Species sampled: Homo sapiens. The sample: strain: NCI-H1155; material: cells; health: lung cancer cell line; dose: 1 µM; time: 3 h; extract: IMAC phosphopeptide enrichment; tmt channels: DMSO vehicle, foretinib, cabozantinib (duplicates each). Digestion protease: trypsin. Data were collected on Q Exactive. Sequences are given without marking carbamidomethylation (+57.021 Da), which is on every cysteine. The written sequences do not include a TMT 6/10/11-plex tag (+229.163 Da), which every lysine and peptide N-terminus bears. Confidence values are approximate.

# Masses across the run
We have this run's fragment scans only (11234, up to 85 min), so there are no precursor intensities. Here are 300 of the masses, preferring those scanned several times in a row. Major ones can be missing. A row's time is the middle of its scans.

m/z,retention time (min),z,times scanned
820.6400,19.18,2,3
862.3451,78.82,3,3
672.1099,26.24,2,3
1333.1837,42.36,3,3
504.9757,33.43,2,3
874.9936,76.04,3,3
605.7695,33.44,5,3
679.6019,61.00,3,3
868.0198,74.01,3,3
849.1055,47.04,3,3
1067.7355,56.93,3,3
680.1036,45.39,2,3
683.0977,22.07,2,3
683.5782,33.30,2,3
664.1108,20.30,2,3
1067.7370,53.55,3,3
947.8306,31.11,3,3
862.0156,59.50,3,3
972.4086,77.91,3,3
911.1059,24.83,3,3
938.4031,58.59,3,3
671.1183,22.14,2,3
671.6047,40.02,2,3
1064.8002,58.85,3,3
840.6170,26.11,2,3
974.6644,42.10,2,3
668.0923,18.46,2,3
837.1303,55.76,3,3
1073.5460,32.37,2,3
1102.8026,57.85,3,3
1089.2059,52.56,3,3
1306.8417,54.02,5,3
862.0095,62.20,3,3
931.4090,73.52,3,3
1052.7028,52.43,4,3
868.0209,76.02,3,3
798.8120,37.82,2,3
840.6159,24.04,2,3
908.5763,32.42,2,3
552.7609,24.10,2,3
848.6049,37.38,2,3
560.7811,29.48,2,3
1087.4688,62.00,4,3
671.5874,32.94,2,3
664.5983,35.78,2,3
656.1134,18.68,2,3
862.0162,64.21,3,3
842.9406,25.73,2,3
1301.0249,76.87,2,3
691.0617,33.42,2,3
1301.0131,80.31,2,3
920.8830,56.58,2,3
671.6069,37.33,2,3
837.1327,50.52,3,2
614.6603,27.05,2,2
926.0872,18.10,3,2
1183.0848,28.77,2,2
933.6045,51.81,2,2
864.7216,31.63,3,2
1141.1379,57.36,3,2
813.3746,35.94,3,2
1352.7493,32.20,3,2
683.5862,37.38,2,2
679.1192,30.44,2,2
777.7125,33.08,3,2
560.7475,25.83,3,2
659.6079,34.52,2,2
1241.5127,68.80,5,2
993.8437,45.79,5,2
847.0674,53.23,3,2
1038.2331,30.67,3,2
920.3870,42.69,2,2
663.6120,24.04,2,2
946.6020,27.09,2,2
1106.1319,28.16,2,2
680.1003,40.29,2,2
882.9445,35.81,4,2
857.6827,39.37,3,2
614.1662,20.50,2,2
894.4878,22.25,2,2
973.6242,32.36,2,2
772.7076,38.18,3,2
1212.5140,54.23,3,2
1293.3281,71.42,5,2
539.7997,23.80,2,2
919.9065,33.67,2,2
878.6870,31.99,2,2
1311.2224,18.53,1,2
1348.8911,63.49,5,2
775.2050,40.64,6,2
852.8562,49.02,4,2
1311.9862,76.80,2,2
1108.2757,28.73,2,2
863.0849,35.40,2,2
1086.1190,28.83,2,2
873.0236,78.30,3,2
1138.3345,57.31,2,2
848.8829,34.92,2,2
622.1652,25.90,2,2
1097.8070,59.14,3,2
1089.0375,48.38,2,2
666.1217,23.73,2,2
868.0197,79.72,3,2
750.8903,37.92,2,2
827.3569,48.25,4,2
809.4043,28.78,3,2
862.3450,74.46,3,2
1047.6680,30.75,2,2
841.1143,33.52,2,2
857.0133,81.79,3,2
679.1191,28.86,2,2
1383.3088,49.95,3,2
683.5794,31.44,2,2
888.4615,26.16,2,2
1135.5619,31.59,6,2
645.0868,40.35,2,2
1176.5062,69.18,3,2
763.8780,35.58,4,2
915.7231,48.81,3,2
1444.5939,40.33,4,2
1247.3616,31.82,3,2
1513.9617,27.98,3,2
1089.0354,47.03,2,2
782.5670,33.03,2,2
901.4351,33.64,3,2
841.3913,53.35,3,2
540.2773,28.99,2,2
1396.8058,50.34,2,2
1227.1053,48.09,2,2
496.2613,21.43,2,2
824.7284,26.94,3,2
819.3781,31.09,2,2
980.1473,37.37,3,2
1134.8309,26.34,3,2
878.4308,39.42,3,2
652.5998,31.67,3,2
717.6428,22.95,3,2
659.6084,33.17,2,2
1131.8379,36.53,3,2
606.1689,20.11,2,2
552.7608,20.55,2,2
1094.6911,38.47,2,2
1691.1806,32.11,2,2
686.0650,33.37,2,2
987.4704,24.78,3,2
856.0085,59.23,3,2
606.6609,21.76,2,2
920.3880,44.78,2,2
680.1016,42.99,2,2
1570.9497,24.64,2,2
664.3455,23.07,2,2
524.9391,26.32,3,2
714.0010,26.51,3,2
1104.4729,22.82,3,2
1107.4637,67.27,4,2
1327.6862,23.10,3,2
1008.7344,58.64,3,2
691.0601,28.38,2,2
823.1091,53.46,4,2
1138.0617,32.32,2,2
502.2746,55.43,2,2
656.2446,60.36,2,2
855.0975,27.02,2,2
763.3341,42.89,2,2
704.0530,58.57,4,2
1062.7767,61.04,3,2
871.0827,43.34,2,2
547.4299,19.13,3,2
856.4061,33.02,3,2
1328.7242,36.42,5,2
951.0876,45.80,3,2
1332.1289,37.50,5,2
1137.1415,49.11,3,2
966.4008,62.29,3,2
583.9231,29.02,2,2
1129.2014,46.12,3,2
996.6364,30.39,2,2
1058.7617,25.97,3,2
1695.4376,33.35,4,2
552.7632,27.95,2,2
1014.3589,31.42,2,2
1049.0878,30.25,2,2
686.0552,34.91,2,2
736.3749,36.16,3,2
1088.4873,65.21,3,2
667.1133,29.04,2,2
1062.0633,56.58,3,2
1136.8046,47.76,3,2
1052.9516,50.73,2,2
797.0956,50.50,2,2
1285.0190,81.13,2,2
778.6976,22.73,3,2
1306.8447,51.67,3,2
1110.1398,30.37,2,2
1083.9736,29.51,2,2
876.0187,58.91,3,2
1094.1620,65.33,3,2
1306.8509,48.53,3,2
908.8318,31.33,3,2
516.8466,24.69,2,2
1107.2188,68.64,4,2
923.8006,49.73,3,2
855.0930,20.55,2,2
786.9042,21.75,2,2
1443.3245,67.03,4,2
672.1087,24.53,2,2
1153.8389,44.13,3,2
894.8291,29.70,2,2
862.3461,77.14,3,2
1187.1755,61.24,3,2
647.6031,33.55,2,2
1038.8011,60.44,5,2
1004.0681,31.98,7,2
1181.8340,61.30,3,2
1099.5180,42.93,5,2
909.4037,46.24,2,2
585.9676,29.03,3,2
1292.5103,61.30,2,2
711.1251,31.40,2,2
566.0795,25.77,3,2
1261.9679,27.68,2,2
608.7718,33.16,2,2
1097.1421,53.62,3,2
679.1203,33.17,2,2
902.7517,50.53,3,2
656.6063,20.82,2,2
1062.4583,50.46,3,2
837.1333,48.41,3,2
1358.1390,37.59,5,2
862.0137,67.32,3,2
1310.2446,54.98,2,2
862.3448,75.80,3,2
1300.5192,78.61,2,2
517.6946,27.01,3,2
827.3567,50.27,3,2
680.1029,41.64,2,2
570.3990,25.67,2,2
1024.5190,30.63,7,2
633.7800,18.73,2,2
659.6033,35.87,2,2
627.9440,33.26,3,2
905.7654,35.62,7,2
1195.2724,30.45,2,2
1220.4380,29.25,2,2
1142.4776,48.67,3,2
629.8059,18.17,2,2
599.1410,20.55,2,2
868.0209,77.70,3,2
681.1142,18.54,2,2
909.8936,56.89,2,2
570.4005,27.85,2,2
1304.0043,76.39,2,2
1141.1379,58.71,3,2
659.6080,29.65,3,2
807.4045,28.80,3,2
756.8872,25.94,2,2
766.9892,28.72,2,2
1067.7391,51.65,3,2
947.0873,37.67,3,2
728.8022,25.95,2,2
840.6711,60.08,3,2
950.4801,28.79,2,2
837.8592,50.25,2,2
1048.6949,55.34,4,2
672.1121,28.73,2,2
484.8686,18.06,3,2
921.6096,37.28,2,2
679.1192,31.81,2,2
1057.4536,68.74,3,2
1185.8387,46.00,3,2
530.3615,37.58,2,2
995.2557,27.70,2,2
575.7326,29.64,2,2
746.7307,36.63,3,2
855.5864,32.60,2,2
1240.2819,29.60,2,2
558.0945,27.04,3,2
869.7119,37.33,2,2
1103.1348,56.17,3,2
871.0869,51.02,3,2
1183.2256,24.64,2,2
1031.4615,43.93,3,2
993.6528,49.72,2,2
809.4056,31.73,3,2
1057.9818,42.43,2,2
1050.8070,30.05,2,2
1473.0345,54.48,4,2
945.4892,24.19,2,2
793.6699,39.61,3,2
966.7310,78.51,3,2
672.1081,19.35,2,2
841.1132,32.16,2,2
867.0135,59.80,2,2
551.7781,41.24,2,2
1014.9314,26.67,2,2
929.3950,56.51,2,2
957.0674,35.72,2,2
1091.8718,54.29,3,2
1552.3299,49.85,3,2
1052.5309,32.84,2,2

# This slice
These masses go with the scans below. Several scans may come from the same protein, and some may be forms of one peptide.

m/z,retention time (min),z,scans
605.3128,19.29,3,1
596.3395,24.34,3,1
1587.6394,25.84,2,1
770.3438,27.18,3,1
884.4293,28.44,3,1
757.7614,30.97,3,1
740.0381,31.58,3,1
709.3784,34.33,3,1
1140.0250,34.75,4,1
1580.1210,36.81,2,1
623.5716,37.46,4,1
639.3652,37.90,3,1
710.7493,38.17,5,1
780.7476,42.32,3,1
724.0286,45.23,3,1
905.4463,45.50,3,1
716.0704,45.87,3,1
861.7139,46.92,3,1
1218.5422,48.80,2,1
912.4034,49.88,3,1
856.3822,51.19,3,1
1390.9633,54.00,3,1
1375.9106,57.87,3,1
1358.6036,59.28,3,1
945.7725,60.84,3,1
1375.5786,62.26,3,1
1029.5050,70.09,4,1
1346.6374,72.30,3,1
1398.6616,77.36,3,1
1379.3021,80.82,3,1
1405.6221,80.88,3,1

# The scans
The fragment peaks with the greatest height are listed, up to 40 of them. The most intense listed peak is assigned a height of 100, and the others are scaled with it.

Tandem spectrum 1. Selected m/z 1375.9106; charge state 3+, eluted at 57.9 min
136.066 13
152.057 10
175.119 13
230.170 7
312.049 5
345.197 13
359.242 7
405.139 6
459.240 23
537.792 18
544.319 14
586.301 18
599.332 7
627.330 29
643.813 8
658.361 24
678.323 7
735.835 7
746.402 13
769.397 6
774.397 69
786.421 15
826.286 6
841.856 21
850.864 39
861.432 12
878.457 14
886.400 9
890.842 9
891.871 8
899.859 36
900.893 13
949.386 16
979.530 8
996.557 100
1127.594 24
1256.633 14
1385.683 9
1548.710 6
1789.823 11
Likeliest peptide: DNPAFSM[+15.9949]LNDS[+79.9663]DDDVIYGS[+79.9663]DYEEMPLQNGQAIR isolated at M+1
P(correct): 45%
Other contenders: DNPAFSM[+15.9949]LNDSDDDVIY[+79.9663]GS[+79.9663]DYEEMPLQNGQAIR isolated at M+1 [30%]
From: Transmembrane protein 181 (TMEM181, Q9P2C4), if the peptide is right
What each peak is (best match):
y1	175.12
y3	359.24
y5	544.32
y6	658.36
y7	786.42
y9	996.56
y10	1127.59
y11	1256.63
y12	1385.68
b1	345.20
b2	459.24
b4	627.33
b5	774.40
b6	861.43
y7-17	769.40
y9-17	979.53
y16-98	1789.82
a4	599.33
a5	746.40
whole tag	230.17

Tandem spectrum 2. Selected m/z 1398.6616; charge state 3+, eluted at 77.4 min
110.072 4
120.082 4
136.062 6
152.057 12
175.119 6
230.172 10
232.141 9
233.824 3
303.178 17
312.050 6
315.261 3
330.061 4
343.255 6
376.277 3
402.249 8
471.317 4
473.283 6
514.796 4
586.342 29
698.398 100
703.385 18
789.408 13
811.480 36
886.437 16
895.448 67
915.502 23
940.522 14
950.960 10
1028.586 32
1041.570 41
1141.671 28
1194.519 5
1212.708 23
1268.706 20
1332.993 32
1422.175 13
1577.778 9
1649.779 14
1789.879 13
Likeliest peptide: LQDISELLATGAGLS[+79.9663]ES[+79.9663]EAEPDGDHNITELPQAVAGR isolated at M+1
P(correct): 70%
Other contenders: LQDISELLAT[+79.9663]GAGLSES[+79.9663]EAEPDGDHNITELPQAVAGR isolated at M+1 [15%]; LQDISELLAT[+79.9663]GAGLS[+79.9663]ESEAEPDGDHNITELPQAVAGR isolated at M+1 [15%]
From: Suppressor of SWI4 1 homolog (PPAN, Q9NQ55)
What each peak is (best match):
y1	175.12
y2	232.14
y3	303.18
y4	402.25
y5	473.28
y7	698.40
y8	811.48
y9	940.52
y10	1041.57
y12	1268.71
y13^2	703.39
y15^2	789.41
y17	1789.88
y17^2	895.45
b1	343.26
b2	471.32
b3	586.34
b6	915.50
b7	1028.59
b8	1141.67
b9	1212.71
y17-18^2	886.44
y18-18^2	950.96
a1	315.26
immonium H	110.07
whole tag	230.17

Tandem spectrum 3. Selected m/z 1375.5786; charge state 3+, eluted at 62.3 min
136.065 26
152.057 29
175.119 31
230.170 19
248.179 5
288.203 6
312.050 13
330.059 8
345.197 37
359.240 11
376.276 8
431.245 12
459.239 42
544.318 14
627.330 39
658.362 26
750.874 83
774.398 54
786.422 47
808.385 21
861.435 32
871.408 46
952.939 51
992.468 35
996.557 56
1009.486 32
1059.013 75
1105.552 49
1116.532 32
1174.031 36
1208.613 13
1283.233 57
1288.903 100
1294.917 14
Likeliest peptide: DNPAFSMLNDS[+79.9663]DDDVIYGS[+79.9663]DYEEM[+15.9949]PLQNGQAIR
P(correct): 55%
Other contenders: DNPAFSMLNDS[+79.9663]DDDVIYGSDY[+79.9663]EEM[+15.9949]PLQNGQAIR [15%]; DNPAFSMLNDS[+79.9663]DDDVIY[+79.9663]GSDYEEM[+15.9949]PLQNGQAIR [10%]; DNPAFSMLNDSDDDVIYGS[+79.9663]DY[+79.9663]EEM[+15.9949]PLQNGQAIR [5%]
From: Transmembrane protein 181 (TMEM181, Q9P2C4)
What each peak is (best match):
y1	175.12
y2	288.20
y3	359.24
y5	544.32
y6	658.36
y7	786.42
y9	996.56
b1	345.20
b2	459.24
b4	627.33
b5	774.40
b6	861.44
b7	992.47
b8	1105.55
a2	431.25
whole tag	230.17

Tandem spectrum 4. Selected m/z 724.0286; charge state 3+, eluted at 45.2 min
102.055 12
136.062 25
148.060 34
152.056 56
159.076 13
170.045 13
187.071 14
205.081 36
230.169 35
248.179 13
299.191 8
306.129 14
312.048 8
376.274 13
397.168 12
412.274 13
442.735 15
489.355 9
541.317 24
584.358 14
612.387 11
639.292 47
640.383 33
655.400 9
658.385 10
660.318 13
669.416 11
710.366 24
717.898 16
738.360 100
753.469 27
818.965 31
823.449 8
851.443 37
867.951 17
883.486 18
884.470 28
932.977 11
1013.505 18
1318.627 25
Likeliest peptide: S[+79.9663]LEVIPEKANDETGE isolated at M+1
P(correct): 99%
From: Inactive phospholipase C-like protein 2 (PLCL2, Q9UPR0)
What each peak is:
y1	148.06
y2	205.08
y3	306.13
y10	1318.63
b1	397.17
b3	639.29
b4	738.36
b5	851.44
b8^2	717.90
b11^2	867.95
y2-18	187.07
b2-98	412.27
b3-98	541.32
b4-98	640.38
b5-98	753.47
b11-98^2	818.97
b12-98^2	883.49
a4	710.37
a5	823.45
internal TG	159.08
internal PEK	584.36
immonium E	102.06
whole tag	230.17

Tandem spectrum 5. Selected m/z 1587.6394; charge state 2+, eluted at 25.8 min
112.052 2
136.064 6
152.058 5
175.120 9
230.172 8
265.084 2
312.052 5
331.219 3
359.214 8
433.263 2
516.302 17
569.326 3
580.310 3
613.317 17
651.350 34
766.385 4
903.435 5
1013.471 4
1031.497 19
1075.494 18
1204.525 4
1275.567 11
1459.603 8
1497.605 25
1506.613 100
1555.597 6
Likeliest peptide: EGM[+15.9949]NPSYDEYADS[+79.9663]DEDQHDAYLER
P(correct): 75%
Other contenders: EGM[+15.9949]NPS[+79.9663]YDEYADSDEDQHDAYLER [10%]
From: FACT complex subunit SSRP1 (SSRP1, Q08945)
What each peak is (best match):
y1	175.12
y4	580.31
y5	651.35
y6	766.39
y7	903.44
y8	1031.50
y10	1275.57
b1	359.21
y12-98	1459.60
b4-64	613.32
b8-64	1075.49
a1	331.22
whole tag	230.17

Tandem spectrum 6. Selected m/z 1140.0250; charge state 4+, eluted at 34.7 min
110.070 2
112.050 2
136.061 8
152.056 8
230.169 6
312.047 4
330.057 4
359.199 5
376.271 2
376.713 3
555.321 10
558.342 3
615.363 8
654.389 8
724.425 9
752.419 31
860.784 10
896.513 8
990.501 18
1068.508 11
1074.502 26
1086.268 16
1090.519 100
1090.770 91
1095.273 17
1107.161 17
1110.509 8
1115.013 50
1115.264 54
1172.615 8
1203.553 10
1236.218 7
Likeliest peptide: QSLGHPPPEPGPDRVADAKGDS[+79.9663]ES[+79.9663]EEDEDLEVPVPSR isolated at M+1
P(correct): 90%
From: cAMP-dependent protein kinase type II-alpha regulatory subunit (PRKAR2A, P13861)
What each peak is:
y3	359.20
y5	555.32
y6	654.39
y8	896.51
b3	558.34
b4	615.36
b5	752.42
b5^2	376.71
b9	1172.62
b17^2	990.50
b21^3	860.78
a5	724.43
prec-98^4	1115.26
immonium H	110.07
whole tag	230.17

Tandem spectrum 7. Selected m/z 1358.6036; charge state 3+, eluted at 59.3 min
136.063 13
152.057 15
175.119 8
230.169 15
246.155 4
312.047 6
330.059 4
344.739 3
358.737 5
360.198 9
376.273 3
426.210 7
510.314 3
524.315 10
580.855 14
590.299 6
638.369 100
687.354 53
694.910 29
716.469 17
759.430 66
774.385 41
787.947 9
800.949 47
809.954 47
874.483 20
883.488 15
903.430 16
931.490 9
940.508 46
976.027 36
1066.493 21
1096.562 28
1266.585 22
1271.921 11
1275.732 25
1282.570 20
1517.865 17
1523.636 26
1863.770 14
Likeliest peptide: EKPSFIDLETFNAGS[+79.9663]DVGSDSEYES[+79.9663]PFM[+15.9949]GGAR
P(correct): 45%
Other contenders: EKPSFIDLETFNAGSDVGSDS[+79.9663]EYES[+79.9663]PFM[+15.9949]GGAR [10%]; EKPSFIDLETFNAGSDVGS[+79.9663]DSEYES[+79.9663]PFM[+15.9949]GGAR [10%]; EKPSFIDLETFNAGS[+79.9663]DVGSDS[+79.9663]EYESPFM[+15.9949]GGAR [10%]
From: Zinc transporter ZIP3 (SLC39A3, Q9BRY0), if the peptide is right
What each peak is (best match):
y1	175.12
y2	246.16
y4	360.20
b2	716.47
b2^2	358.74
b5^2	524.32
b6^2	580.86
b7	1275.73
b7^2	638.37
b8^2	694.91
b9	1517.87
b9^2	759.43
b10^2	809.95
b11^2	883.49
b12^2	940.51
b13^2	976.03
y6-64	590.30
y7-64	687.35
b10-18^2	800.95
b11-18^2	874.48
b16-98^2	1096.56
whole tag	230.17

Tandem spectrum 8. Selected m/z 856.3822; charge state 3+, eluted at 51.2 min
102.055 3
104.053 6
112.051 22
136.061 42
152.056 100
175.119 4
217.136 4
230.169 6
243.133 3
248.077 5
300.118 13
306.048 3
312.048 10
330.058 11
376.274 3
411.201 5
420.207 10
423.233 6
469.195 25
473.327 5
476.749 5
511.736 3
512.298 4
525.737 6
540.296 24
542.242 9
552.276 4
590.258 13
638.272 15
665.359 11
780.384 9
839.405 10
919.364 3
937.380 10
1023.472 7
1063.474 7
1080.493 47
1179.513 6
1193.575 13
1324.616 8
Likeliest peptide: SM[+15.9949]SAPS[+79.9663]DLEMIGNEDLEFTR
P(correct): 40%
Other contenders: SM[+15.9949]S[+79.9663]APSDLEMIGNEDLEFTR [40%]; S[+79.9663]M[+15.9949]SAPSDLEMIGNEDLEFTR [10%]
From: Probable E3 ubiquitin-protein ligase HECTD4 (HECTD4, Q9Y4D8)
What each peak is (best match):
y1	175.12
y3	423.23
y4	552.28
y5	665.36
y6	780.38
y8	1023.47
y9	1080.49
y10	1193.58
y11	1324.62
y9-17	1063.47
b7-64	937.38
b9-64	1179.51
immonium E	102.06
immonium M	104.05
whole tag	230.17

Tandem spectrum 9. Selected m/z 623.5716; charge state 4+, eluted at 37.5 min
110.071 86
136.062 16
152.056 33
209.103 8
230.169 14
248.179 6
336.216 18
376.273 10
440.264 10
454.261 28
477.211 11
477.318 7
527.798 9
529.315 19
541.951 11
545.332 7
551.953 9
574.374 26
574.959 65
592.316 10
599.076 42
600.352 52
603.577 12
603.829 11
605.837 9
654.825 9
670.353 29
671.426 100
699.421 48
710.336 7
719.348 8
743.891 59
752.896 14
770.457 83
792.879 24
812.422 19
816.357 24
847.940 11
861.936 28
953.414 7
Likeliest peptide: VAEAVAHFEAQRDS[+79.9663]PPTK
P(correct): 99%
From: F-box only protein 46 (FBXO46, Q6PJ61)
What each peak is:
y1	376.27
y2	477.32
y3	574.37
y4	671.43
y4^2	336.22
y9^2	654.83
y10^2	719.35
y11^2	792.88
b3	529.32
b4	600.35
b5	699.42
b6	770.46
b7^2	454.26
b8^2	527.80
b9^2	592.32
b13^3	551.95
y9-98^2	605.84
y10-98^2	670.35
y10-18^2	710.34
y11-98^2	743.89
y12-98^2	812.42
y13-98^2	847.94
b14-98^2	861.94
prec-98^4	599.08
internal AH	209.10
immonium H	110.07
whole tag	230.17

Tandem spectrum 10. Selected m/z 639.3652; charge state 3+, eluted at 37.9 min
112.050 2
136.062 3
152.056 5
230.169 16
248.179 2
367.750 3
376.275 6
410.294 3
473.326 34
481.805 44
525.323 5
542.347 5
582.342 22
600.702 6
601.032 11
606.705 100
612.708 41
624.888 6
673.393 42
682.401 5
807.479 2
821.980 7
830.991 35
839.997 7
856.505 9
Likeliest peptide: FKIDSNIS[+79.9663]PK
P(correct): 99%
From: ESF1 homolog (ESF1, Q9H501)
What each peak is:
y1	376.28
y2	473.33
b2^2	367.75
b4^2	481.81
b5^2	525.32
b6^2	582.34
y3-98	542.35
y6-98	856.51
b8-98^2	673.39
prec-98^3	606.71
whole tag	230.17

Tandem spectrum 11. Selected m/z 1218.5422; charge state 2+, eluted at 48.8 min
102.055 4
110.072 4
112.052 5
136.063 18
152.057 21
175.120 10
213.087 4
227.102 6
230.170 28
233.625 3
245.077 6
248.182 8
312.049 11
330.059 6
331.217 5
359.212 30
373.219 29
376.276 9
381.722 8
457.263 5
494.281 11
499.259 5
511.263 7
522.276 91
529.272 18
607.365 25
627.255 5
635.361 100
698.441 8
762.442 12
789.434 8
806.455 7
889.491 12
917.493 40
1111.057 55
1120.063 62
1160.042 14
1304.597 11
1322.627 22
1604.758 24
Likeliest peptide: EYIPGQPPLS[+79.9663]QSSDSS[+79.9663]PTR isolated at M+1
P(correct): 30%
Other contenders: EYIPGQPPLSQS[+79.9663]SDSS[+79.9663]PTR isolated at M+1 [25%]; EYIPGQPPLSQSS[+79.9663]DSS[+79.9663]PTR isolated at M+1 [20%]; EYIPGQPPLS[+79.9663]QSSDS[+79.9663]SPTR isolated at M+1 [5%]
From: Bifunctional glutamate/proline--tRNA ligase (EPRS1, P07814), if the peptide is right
What each peak is (best match):
y1	175.12
y3	373.22
y5	627.26
b1	359.21
b2	522.28
b3	635.36
b5	789.43
b6	917.49
y5-98	529.27
a1	331.22
a2	494.28
a3	607.37
immonium E	102.06
whole tag	230.17

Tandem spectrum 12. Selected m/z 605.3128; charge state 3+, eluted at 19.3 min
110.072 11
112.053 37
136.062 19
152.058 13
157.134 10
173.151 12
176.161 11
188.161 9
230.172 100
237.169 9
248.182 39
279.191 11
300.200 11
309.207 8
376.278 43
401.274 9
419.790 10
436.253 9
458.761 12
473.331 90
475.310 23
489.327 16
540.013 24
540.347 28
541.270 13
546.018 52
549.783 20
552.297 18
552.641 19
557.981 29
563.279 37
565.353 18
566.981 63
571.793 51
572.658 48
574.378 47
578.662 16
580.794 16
Likeliest peptide: GRRTSEEDT[+79.9663]PK
P(correct): 40%
Other contenders: GRRTS[+79.9663]EEDTPK [20%]; GRRT[+79.9663]SEEDTPK [5%]
From: Inhibitor of growth protein 5 (ING5, Q8WYH8), if the peptide is right
What each peak is (best match):
y1	376.28
y2	473.33
y2^2	237.17
b3^2	300.20
b6^2	458.76
b8^2	580.79
b8-18^2	571.79
prec-98^3	572.66
whole tag	230.17

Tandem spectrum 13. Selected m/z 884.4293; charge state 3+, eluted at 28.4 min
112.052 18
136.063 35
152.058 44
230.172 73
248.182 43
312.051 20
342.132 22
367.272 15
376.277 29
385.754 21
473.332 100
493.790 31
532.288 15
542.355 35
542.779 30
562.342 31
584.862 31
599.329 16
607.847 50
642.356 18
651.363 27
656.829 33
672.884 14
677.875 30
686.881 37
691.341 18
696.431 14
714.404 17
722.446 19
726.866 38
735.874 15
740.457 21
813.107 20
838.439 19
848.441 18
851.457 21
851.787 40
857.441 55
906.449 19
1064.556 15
Likeliest peptide: KNS[+79.9663]TDLDSAPEDPTS[+79.9663]PK isolated at M+2
P(correct): 95%
From: Protein capicua homolog (CIC, Q96RK0)
What each peak is:
y1	376.28
y2	473.33
y5	838.44
b5^2	542.78
b6^2	599.33
b7^2	656.83
b9^2	735.87
b12^2	906.45
y3-98	542.36
y5-98	740.46
b3-17	851.46
b3-98^2	385.75
b5-98^2	493.79
b7-98^2	607.85
b8-98^2	651.36
b8-18^2	691.34
b9-98^2	686.88
b9-18^2	726.87
b12-98^2	857.44
internal PED	342.13
whole tag	230.17

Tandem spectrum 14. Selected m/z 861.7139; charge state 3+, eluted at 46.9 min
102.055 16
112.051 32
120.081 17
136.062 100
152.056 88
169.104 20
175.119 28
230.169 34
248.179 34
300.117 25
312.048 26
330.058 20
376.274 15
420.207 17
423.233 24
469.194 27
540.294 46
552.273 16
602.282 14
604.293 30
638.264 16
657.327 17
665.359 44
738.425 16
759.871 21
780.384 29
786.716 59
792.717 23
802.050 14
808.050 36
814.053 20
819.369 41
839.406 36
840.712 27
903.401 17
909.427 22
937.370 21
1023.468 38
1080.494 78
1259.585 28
Likeliest peptide: SM[+15.9949]S[+79.9663]APSDLEM[+15.9949]IGNEDLEFTR
P(correct): 60%
Other contenders: S[+79.9663]M[+15.9949]SAPSDLEM[+15.9949]IGNEDLEFTR [25%]; SM[+15.9949]SAPS[+79.9663]DLEM[+15.9949]IGNEDLEFTR [15%]
From: Probable E3 ubiquitin-protein ligase HECTD4 (HECTD4, Q9Y4D8)
What each peak is (best match):
y1	175.12
y3	423.23
y4	552.27
y5	665.36
y6	780.38
y7	909.43
y8	1023.47
y9	1080.49
b4-98	604.29
b7-98	903.40
internal PSD	300.12
immonium E	102.06
immonium F	120.08
whole tag	230.17

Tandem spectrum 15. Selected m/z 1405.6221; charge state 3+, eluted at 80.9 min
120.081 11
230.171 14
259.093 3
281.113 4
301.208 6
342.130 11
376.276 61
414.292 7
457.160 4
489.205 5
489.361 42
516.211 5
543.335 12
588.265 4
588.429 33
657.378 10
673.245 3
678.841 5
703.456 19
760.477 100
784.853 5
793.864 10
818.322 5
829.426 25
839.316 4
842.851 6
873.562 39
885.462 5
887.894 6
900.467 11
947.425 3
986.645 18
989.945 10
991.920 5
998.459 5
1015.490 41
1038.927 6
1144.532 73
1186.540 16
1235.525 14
Likeliest peptide: ALENGDADEPS[+79.9663]FSDPEDFVDDVS[+79.9663]EEELLGDVLK isolated at M+1
P(correct): 40%
Other contenders: ALENGDADEPSFS[+79.9663]DPEDFVDDVS[+79.9663]EEELLGDVLK isolated at M+1 [30%]; ALENGDADEPS[+79.9663]FS[+79.9663]DPEDFVDDVSEEELLGDVLK isolated at M+1 [20%]
From: Eukaryotic translation initiation factor 3 subunit B (EIF3B, P55884)
What each peak is (best match):
y1	376.28
y2	489.36
y3	588.43
y4	703.46
y5	760.48
y6	873.56
y7	986.65
b1	301.21
b2	414.29
b3	543.34
b4	657.38
b6	829.43
b7	900.47
b8	1015.49
b9	1144.53
b8-17	998.46
internal EE	259.09
internal DEP	342.13
internal DPED	457.16
internal PEDFV	588.27
immonium F	120.08
whole tag	230.17

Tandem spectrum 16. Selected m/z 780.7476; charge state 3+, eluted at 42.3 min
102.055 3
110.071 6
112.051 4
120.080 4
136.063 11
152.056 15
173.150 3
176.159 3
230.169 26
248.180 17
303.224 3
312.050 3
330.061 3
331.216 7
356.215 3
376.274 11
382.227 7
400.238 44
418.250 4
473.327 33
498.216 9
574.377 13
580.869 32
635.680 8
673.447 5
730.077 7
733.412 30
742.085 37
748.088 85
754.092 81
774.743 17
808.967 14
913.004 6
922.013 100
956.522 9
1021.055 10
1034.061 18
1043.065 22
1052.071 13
Likeliest peptide: TS[+79.9663]PENVQDRFALVTPK
P(correct): 90%
From: E3 SUMO-protein ligase RanBP2 (RANBP2, P49792)
What each peak is:
y1	376.27
y2	473.33
y3	574.38
y4	673.45
y8^2	580.87
y12^2	808.97
y14^2	922.01
b1	331.22
b2	498.22
y14-18^2	913.00
y15-98^2	956.52
b2-98	400.24
a1	303.22
prec-98^3	748.09
prec-18^3	774.74
immonium E	102.06
immonium F	120.08
whole tag	230.17

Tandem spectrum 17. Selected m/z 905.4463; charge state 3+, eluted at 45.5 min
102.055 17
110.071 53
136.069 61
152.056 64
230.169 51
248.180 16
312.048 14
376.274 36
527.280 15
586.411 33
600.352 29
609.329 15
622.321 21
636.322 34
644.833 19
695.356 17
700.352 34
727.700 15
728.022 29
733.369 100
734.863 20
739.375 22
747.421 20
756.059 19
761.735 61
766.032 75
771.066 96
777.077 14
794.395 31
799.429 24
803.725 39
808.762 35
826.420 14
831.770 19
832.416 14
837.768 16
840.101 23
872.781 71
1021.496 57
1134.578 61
Likeliest peptide: IQEFCNLHQS[+79.9663]KEENLISS
P(correct): 80%
Other contenders: IQEFCNLHQSKEENLIS[+79.9663]S [5%]
From: Cytosolic Fe-S cluster assembly factor NUBP1 (NUBP1, P53384)
What each peak is (best match):
b3	600.35
b4	747.42
b6	1021.50
b7	1134.58
b8^2	636.32
b9^2	700.35
y9-98^2	609.33
b10-98^2	734.86
prec-98^3	872.78
immonium E	102.06
immonium H	110.07
whole tag	230.17

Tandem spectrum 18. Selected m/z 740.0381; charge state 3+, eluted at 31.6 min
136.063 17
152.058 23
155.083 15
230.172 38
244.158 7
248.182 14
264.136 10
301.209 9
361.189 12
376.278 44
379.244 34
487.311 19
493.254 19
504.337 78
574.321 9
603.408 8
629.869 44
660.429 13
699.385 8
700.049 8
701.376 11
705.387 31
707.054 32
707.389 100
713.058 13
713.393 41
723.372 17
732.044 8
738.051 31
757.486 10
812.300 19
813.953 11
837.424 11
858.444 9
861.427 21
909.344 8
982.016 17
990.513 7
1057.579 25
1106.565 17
Likeliest peptide: AMTVEKAS[+79.9663]PVGDGNFR isolated at M+1
P(correct): 45%
From: C2 domain-containing protein 5 (C2CD5, Q86YS7), if the peptide is right
What each peak is:
y4	493.25
y8	861.43
b1	301.21
b8-98^2	629.87
b12-98^2	813.95
prec-98^3	707.05
whole tag	230.17
prec-98^3 M+1	707.39

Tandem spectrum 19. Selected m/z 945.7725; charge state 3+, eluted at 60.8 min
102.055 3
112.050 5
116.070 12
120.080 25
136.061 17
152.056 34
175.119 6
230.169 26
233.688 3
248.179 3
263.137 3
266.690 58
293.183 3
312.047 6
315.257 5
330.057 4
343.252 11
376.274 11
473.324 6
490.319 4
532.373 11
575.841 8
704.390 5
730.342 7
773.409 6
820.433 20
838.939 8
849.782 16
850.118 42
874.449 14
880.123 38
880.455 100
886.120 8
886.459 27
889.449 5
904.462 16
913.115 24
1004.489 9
Likeliest peptide: IFSQDS[+79.9663]LCS[+79.9663]QENYIIDKR isolated at M+1
P(correct): 60%
Other contenders: IFSQDS[+79.9663]LCS[+79.9663]Q[+0.9840]ENYIIDKR [10%]; IFSQDS[+79.9663]LCS[+79.9663]QEN[+0.9840]YIIDKR [5%]; IFSQDS[+79.9663]LCSQENY[+79.9663]IIDKR isolated at M+1 [5%]
From: R3H domain-containing protein 1 (R3HDM1, Q15032), if the peptide is right
What each peak is (best match):
y1	175.12
y2	532.37
y2^2	266.69
y7^2	575.84
y9^2	704.39
b1	343.25
b2	490.32
b5	820.43
b6-98	889.45
a1	315.26
immonium E	102.06
immonium F	120.08
whole tag	230.17

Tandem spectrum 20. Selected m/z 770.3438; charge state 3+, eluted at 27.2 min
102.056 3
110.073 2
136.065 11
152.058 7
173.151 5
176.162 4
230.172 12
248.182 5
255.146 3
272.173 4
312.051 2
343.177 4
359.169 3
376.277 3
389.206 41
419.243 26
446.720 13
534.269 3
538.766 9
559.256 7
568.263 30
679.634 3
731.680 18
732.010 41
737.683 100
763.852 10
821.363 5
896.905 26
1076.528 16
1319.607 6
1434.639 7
Likeliest peptide: S[+79.9663]RDDLYDQDDSRDFPR
P(correct): 99%
From: Lipolysis-stimulated lipoprotein receptor (LSR, Q86X29)
What each peak is:
y2	272.17
y3	419.24
y4	534.27
y6^2	389.21
y7^2	446.72
y9^2	568.26
y12^2	763.85
y13^2	821.36
y2-17	255.15
y9-18^2	559.26
b4-98^2	343.18
b7-98	1076.53
b7-98^2	538.77
b9-98	1319.61
b10-98	1434.64
b13-98^2	896.91
prec-98^3	737.68
internal DSR	359.17
whole tag	230.17

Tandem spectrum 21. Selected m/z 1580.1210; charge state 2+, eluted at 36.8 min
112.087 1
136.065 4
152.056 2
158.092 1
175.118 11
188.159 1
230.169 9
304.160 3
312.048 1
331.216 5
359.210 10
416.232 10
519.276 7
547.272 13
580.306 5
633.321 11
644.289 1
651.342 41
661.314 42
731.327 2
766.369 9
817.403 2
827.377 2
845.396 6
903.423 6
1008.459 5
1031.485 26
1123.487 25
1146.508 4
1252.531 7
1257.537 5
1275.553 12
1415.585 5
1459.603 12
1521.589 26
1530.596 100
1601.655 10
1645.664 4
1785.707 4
Likeliest peptide: EGMNPSYDEYADS[+79.9663]DEDQHDAYLER isolated at M+1
P(correct): 99%
From: FACT complex subunit SSRP1 (SSRP1, Q08945)
What each peak is:
y1	175.12
y2	304.16
y4	580.31
y5	651.34
y6	766.37
y7	903.42
y8	1031.49
y9	1146.51
y10	1275.55
b1	359.21
b2	416.23
b3	547.27
b4	661.31
b6	845.40
b7	1008.46
b8	1123.49
b9	1252.53
b10	1415.59
b12	1601.66
y1-17	158.09
y10-18	1257.54
y12-98	1459.60
y14-98	1645.66
b4-17	644.29
b14-98	1785.71
a1	331.22
a3	519.28
a4	633.32
a6	817.40
immonium R-17	112.09
whole tag	230.17

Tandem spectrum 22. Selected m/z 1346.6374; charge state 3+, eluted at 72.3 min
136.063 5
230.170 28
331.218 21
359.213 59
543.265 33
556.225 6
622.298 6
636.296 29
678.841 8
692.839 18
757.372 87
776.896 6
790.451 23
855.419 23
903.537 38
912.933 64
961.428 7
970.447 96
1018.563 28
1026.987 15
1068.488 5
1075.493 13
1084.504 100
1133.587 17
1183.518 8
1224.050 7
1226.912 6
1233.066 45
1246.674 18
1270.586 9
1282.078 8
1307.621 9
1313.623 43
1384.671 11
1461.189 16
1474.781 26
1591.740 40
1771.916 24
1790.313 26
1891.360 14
Likeliest peptide: EPWDGRDGELPVEDDIDLS[+79.9663]DVELDDLGKDEL isolated at M+1
P(correct): 99%
From: Protein disulfide-isomerase A6 (PDIA6, Q15084)
What each peak is:
y5	790.45
y6	903.54
y7	1018.56
y8	1133.59
y9	1246.67
y11	1474.78
b1	359.21
b4	757.37
b7^2	543.27
b9^2	636.30
b10	1384.67
b10^2	692.84
b13^2	855.42
b14^2	912.93
b15^2	970.45
b16^2	1026.99
b17^2	1084.50
y14-98	1771.92
b7-17	1068.49
b17-18^2	1075.49
b20-98^2	1233.07
b24-98^2	1461.19
a1	331.22
internal PVEDD	556.23
whole tag	230.17

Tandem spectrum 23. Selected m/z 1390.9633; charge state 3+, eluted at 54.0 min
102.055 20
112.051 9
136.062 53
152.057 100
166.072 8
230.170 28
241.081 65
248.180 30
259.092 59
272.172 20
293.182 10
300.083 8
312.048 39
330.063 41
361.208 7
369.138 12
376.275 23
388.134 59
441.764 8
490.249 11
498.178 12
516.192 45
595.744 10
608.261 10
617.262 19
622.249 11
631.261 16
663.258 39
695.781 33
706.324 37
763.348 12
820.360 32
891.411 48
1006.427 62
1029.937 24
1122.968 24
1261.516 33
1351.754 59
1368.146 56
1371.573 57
Likeliest peptide: MESEGGADDSAEEGDLLDDDDNEDRGDDQLELIK isolated at M+2
P(correct): 50%
Other contenders: MESEGGADDSAEEGDLLDDDDN[+0.9840]EDRGDDQLELIK isolated at M+1 [5%]
From: Heterogeneous nuclear ribonucleoproteins C1/C2 (HNRNPC, P07910), if the peptide is right
What each peak is (best match):
y1	376.28
b1	361.21
b2	490.25
b4	706.32
b5	763.35
b6	820.36
b7	891.41
b8	1006.43
b11-18	1261.52
immonium E	102.06
whole tag	230.17

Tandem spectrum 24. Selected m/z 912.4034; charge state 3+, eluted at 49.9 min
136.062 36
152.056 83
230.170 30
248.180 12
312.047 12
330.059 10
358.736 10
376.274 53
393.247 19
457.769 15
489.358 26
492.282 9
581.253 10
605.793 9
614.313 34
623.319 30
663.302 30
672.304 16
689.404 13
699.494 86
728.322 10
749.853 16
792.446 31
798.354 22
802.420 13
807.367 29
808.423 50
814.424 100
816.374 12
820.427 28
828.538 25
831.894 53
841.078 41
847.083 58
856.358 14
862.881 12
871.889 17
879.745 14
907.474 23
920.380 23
Likeliest peptide: KES[+79.9663]ESEDS[+79.9663]S[+79.9663]DDEPLIK
P(correct): 35%
Other contenders: KES[+79.9663]ES[+79.9663]EDSS[+79.9663]DDEPLIK [35%]; KES[+79.9663]ES[+79.9663]EDS[+79.9663]SDDEPLIK [30%]
From: Protein DEK (DEK, P35659)
What each peak is (best match):
y1	376.27
y2	489.36
y4	699.49
y5	828.54
b2^2	358.74
b7^2	672.30
b3-98^2	393.25
b4-98^2	457.77
b6-18^2	605.79
b7-98^2	623.32
b7-18^2	663.30
prec-98^3	879.75
whole tag	230.17

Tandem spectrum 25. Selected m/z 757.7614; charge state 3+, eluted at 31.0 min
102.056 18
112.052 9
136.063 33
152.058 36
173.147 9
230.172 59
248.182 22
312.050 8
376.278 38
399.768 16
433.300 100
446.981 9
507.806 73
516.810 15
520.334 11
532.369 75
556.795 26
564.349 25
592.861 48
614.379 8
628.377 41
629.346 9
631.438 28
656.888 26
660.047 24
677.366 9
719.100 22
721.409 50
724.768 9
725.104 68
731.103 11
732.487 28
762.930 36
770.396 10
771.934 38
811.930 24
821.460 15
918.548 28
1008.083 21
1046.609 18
Likeliest peptide: KAAS[+79.9663]TDLGAGETVVGK
P(correct): 95%
From: R3H domain-containing protein 1 (R3HDM1, Q15032)
What each peak is:
y1	376.28
y2	433.30
y3	532.37
y4	631.44
y5	732.49
y7	918.55
y9	1046.61
b6^2	556.80
b9^2	677.37
b11^2	770.40
y11-17^2	629.35
b4-98^2	399.77
b6-98^2	507.81
b7-98^2	564.35
b8-98^2	592.86
b9-98^2	628.38
b10-98^2	656.89
b11-98^2	721.41
b12-98^2	771.93
prec-98^3	725.10
immonium E	102.06
whole tag	230.17

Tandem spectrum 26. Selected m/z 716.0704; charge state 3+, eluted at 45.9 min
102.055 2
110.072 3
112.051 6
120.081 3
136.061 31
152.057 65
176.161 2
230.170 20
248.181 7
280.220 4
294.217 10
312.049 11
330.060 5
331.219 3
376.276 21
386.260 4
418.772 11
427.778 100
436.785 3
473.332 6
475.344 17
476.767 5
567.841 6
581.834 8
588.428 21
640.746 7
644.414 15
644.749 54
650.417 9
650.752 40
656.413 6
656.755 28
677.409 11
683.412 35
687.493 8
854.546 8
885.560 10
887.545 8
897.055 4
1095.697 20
Likeliest peptide: KPST[+79.9663]PLS[+79.9663]EVIVK isolated at M+1
P(correct): 95%
From: DNA topoisomerase 2-binding protein 1 (TOPBP1, Q92547)
What each peak is:
y1	376.28
y2	475.34
y3	588.43
y4	687.49
b1^2	294.22
b3^2	386.26
b4^2	476.77
b6^2	581.83
y6-98	885.56
y8-98	1095.70
b4-98	854.55
b4-98^2	427.78
immonium E	102.06
whole tag	230.17

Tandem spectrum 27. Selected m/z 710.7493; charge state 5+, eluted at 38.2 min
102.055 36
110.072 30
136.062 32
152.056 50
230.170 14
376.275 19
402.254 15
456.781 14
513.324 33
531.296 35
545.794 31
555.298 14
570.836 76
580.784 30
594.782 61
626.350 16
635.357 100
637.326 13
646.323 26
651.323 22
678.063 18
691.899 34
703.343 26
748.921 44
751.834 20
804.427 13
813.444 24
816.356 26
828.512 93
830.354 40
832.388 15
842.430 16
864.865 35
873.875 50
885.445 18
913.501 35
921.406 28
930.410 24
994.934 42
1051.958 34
Likeliest peptide: ATEDGEEDEEM[+15.9949]IESIENLEDLKGHSVR isolated at M+1
P(correct): 99%
From: DNA replication licensing factor MCM2 (MCM2, P49736)
What each peak is:
y5	555.30
y6^2	456.78
y7^2	513.32
y8^2	570.84
y9^2	635.36
y10^2	691.90
y11^2	748.92
y12^2	813.44
y14^2	913.50
b2	402.25
b3	531.30
b4	646.32
b5	703.34
b6	832.39
y9-18^2	626.35
immonium E	102.06
immonium H	110.07
whole tag	230.17

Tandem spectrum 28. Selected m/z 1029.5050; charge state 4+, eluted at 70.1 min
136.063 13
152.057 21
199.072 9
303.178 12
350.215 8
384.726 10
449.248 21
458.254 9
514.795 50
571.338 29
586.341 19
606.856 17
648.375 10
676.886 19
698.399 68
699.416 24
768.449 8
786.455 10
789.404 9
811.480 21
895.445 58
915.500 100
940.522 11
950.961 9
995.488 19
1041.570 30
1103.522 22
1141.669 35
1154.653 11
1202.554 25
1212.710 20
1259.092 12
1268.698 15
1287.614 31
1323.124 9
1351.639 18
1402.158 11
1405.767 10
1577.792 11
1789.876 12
Likeliest peptide: LQDISELLATGAGLS[+79.9663]ESEAEPDGDHNITELPQAVAGR isolated at M+2
P(correct): 70%
Other contenders: LQDISELLAT[+79.9663]GAGLSESEAEPDGDHNITELPQAVAGR isolated at M+2 [15%]; LQDISELLATGAGLSES[+79.9663]EAEPDGDHNITELPQAVAGR isolated at M+2 [10%]
From: Suppressor of SWI4 1 homolog (PPAN, Q9NQ55)
What each peak is (best match):
y3	303.18
y7	698.40
y8	811.48
y9	940.52
y10	1041.57
y11	1154.65
y12	1268.70
y13	1405.77
y15	1577.79
y15^2	789.40
y17	1789.88
y17^2	895.45
y19^2	995.49
y21^2	1103.52
b3	586.34
b5	786.46
b6	915.50
b8	1141.67
b9	1212.71
y18-18^2	950.96
y23-98^2	1202.55
y24-98^2	1259.09
y25-98^2	1287.61
y26-98^2	1323.12
y27-98^2	1351.64
y28-98^2	1402.16
b5-18	768.45

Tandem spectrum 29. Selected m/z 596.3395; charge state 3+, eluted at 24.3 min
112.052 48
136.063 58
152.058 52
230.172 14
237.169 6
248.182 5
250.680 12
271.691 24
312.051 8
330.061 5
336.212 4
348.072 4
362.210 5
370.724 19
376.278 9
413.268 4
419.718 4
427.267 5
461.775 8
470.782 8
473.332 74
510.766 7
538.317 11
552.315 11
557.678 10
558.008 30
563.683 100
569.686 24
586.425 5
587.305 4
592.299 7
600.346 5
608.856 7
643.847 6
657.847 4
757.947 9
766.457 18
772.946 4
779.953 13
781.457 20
Likeliest peptide: RRES[+79.9663]LSYIPK
P(correct): 99%
From: Pleckstrin homology domain-containing family G member 3 (PLEKHG3, A1L390)
What each peak is:
y1	376.28
y2	473.33
y2^2	237.17
b2^2	271.69
b3^2	336.21
b8^2	657.85
b4-98^2	370.72
b5-98^2	427.27
b6-98^2	470.78
b6-18^2	510.77
b7-98^2	552.32
b7-18^2	592.30
b8-98^2	608.86
prec-98^3	563.68
whole tag	230.17

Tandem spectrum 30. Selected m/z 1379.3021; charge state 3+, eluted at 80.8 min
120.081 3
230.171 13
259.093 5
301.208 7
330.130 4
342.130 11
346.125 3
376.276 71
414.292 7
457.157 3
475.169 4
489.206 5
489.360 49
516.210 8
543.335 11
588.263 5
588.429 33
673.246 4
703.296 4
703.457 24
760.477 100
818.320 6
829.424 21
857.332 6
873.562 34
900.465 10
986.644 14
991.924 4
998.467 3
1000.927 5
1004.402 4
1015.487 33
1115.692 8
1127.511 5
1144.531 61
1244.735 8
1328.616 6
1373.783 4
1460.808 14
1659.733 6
Likeliest peptide: ALENGDADEPSFS[+79.9663]DPEDFVDDVSEEELLGDVLK isolated at M+2
P(correct): 95%
Other contenders: ALENGDADEPS[+79.9663]FSDPEDFVDDVSEEELLGDVLK isolated at M+2 [5%]
From: Eukaryotic translation initiation factor 3 subunit B (EIF3B, P55884)
What each peak is (best match):
y1	376.28
y2	489.36
y3	588.43
y4	703.46
y5	760.48
y6	873.56
y7	986.64
y8	1115.69
y9	1244.74
y10	1373.78
y11	1460.81
b1	301.21
b2	414.29
b3	543.34
b6	829.42
b7	900.47
b8	1015.49
b9	1144.53
b11	1328.62
b8-17	998.47
b9-17	1127.51
b14-98	1659.73
internal EE	259.09
internal VDD	330.13
internal DEP	342.13
internal SEE	346.13
internal DPED	457.16
internal SEEE	475.17
internal PEDFV	588.26
internal PEDFVD	703.30
immonium F	120.08
whole tag	230.17

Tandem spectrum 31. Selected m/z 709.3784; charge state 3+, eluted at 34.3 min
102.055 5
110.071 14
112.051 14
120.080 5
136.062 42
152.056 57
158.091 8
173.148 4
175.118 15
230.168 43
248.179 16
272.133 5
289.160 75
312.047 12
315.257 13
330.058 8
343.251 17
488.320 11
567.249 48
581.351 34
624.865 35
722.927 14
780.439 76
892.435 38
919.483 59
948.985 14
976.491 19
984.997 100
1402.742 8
Likeliest peptide: IFQKGESPVDYDGGR
P(correct): 99%
From: Protein disulfide-isomerase A6 (PDIA6, Q15084)
What each peak is:
y1	175.12
y3	289.16
y5	567.25
y14^2	892.44
b1	343.25
b4^2	488.32
b6^2	581.35
b7^2	624.87
b9^2	722.93
b10^2	780.44
b12^2	919.48
y1-17	158.09
y3-17	272.13
a1	315.26
immonium E	102.06
immonium F	120.08
whole tag	230.17

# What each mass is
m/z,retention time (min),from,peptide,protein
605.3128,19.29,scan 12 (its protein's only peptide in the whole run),GRRTSEEDT[+79.9663]PK (only a guess),"ING5, if the peptide is right (rests on one peptide)"
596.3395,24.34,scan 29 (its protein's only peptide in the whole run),RRES[+79.9663]LSYIPK,PLEKHG3 (rests on one peptide)
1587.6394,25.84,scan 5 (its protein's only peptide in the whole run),EGM[+15.9949]NPSYDEYADS[+79.9663]DEDQHDAYLER (site uncertain),SSRP1 (rests on one peptide)
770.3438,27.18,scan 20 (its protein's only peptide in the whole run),S[+79.9663]RDDLYDQDDSRDFPR,LSR (rests on one peptide)
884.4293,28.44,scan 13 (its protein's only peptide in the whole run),KNS[+79.9663]TDLDSAPEDPTS[+79.9663]PK isolated at M+2,CIC (rests on one peptide)
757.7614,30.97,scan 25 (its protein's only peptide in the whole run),KAAS[+79.9663]TDLGAGETVVGK,R3HDM1 (rests on one peptide)
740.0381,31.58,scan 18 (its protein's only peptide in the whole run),AMTVEKAS[+79.9663]PVGDGNFR isolated at M+1 (only a guess),"C2CD5, if the peptide is right (rests on one peptide)"
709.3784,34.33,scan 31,IFQKGESPVDYDGGR,PDIA6
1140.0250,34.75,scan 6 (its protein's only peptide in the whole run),QSLGHPPPEPGPDRVADAKGDS[+79.9663]ES[+79.9663]EEDEDLEVPVPSR isolated at M+1,PRKAR2A (rests on one peptide)
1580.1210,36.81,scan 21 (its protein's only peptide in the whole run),EGMNPSYDEYADS[+79.9663]DEDQHDAYLER isolated at M+1,SSRP1 (rests on one peptide)
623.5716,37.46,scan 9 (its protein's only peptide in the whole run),VAEAVAHFEAQRDS[+79.9663]PPTK,FBXO46 (rests on one peptide)
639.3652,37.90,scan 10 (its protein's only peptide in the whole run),FKIDSNIS[+79.9663]PK,ESF1 (rests on one peptide)
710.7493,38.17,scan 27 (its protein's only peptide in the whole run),ATEDGEEDEEM[+15.9949]IESIENLEDLKGHSVR isolated at M+1,MCM2 (rests on one peptide)
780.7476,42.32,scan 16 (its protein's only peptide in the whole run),TS[+79.9663]PENVQDRFALVTPK,RANBP2 (rests on one peptide)
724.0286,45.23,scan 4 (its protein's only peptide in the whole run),S[+79.9663]LEVIPEKANDETGE isolated at M+1,PLCL2 (rests on one peptide)
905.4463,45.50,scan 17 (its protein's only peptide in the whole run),IQEFCNLHQS[+79.9663]KEENLISS (site uncertain),NUBP1 (rests on one peptide)
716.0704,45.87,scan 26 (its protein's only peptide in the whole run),KPST[+79.9663]PLS[+79.9663]EVIVK isolated at M+1,TOPBP1 (rests on one peptide)
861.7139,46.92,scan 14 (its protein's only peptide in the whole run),SM[+15.9949]S[+79.9663]APSDLEM[+15.9949]IGNEDLEFTR (site uncertain),HECTD4 (rests on one peptide)
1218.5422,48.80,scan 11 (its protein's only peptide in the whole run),EYIPGQPPLS[+79.9663]QSSDSS[+79.9663]PTR isolated at M+1 (only a guess),"EPRS1, if the peptide is right (rests on one peptide)"
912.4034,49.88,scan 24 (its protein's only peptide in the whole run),KES[+79.9663]ESEDS[+79.9663]S[+79.9663]DDEPLIK (site uncertain),DEK (rests on one peptide)
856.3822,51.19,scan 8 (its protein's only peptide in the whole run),SM[+15.9949]SAPS[+79.9663]DLEMIGNEDLEFTR (site uncertain),HECTD4 (rests on one peptide)
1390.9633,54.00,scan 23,MESEGGADDSAEEGDLLDDDDNEDRGDDQLELIK isolated at M+2 (uncertain),"HNRNPC, if the peptide is right"
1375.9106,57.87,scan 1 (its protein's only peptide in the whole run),DNPAFSM[+15.9949]LNDS[+79.9663]DDDVIYGS[+79.9663]DYEEMPLQNGQAIR isolated at M+1 (only a guess),"TMEM181, if the peptide is right (rests on one peptide)"
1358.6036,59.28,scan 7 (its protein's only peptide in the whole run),EKPSFIDLETFNAGS[+79.9663]DVGSDSEYES[+79.9663]PFM[+15.9949]GGAR (only a guess),"SLC39A3, if the peptide is right (rests on one peptide)"
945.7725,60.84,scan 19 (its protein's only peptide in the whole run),IFSQDS[+79.9663]LCS[+79.9663]QENYIIDKR isolated at M+1 (uncertain),"R3HDM1, if the peptide is right (rests on one peptide)"
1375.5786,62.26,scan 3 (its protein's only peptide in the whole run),DNPAFSMLNDS[+79.9663]DDDVIYGS[+79.9663]DYEEM[+15.9949]PLQNGQAIR (site uncertain),TMEM181 (rests on one peptide)
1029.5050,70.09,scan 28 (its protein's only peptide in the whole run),LQDISELLATGAGLS[+79.9663]ESEAEPDGDHNITELPQAVAGR isolated at M+2 (site uncertain),PPAN (rests on one peptide)
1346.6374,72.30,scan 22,EPWDGRDGELPVEDDIDLS[+79.9663]DVELDDLGKDEL isolated at M+1,PDIA6
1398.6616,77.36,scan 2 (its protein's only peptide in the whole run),LQDISELLATGAGLS[+79.9663]ES[+79.9663]EAEPDGDHNITELPQAVAGR isolated at M+1 (site uncertain),PPAN (rests on one peptide)
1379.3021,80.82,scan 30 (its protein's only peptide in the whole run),ALENGDADEPSFS[+79.9663]DPEDFVDDVSEEELLGDVLK isolated at M+2 (site uncertain),EIF3B (rests on one peptide)
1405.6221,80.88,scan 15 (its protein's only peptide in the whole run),ALENGDADEPS[+79.9663]FSDPEDFVDDVS[+79.9663]EEELLGDVLK isolated at M+1 (site uncertain),EIF3B (rests on one peptide)

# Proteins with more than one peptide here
- Scans 22 and 31: 2 peptides of Protein disulfide-isomerase A6 (PDIA6, Q15084). These scans cover residues 242-256 and 410-440 of its 440 residues.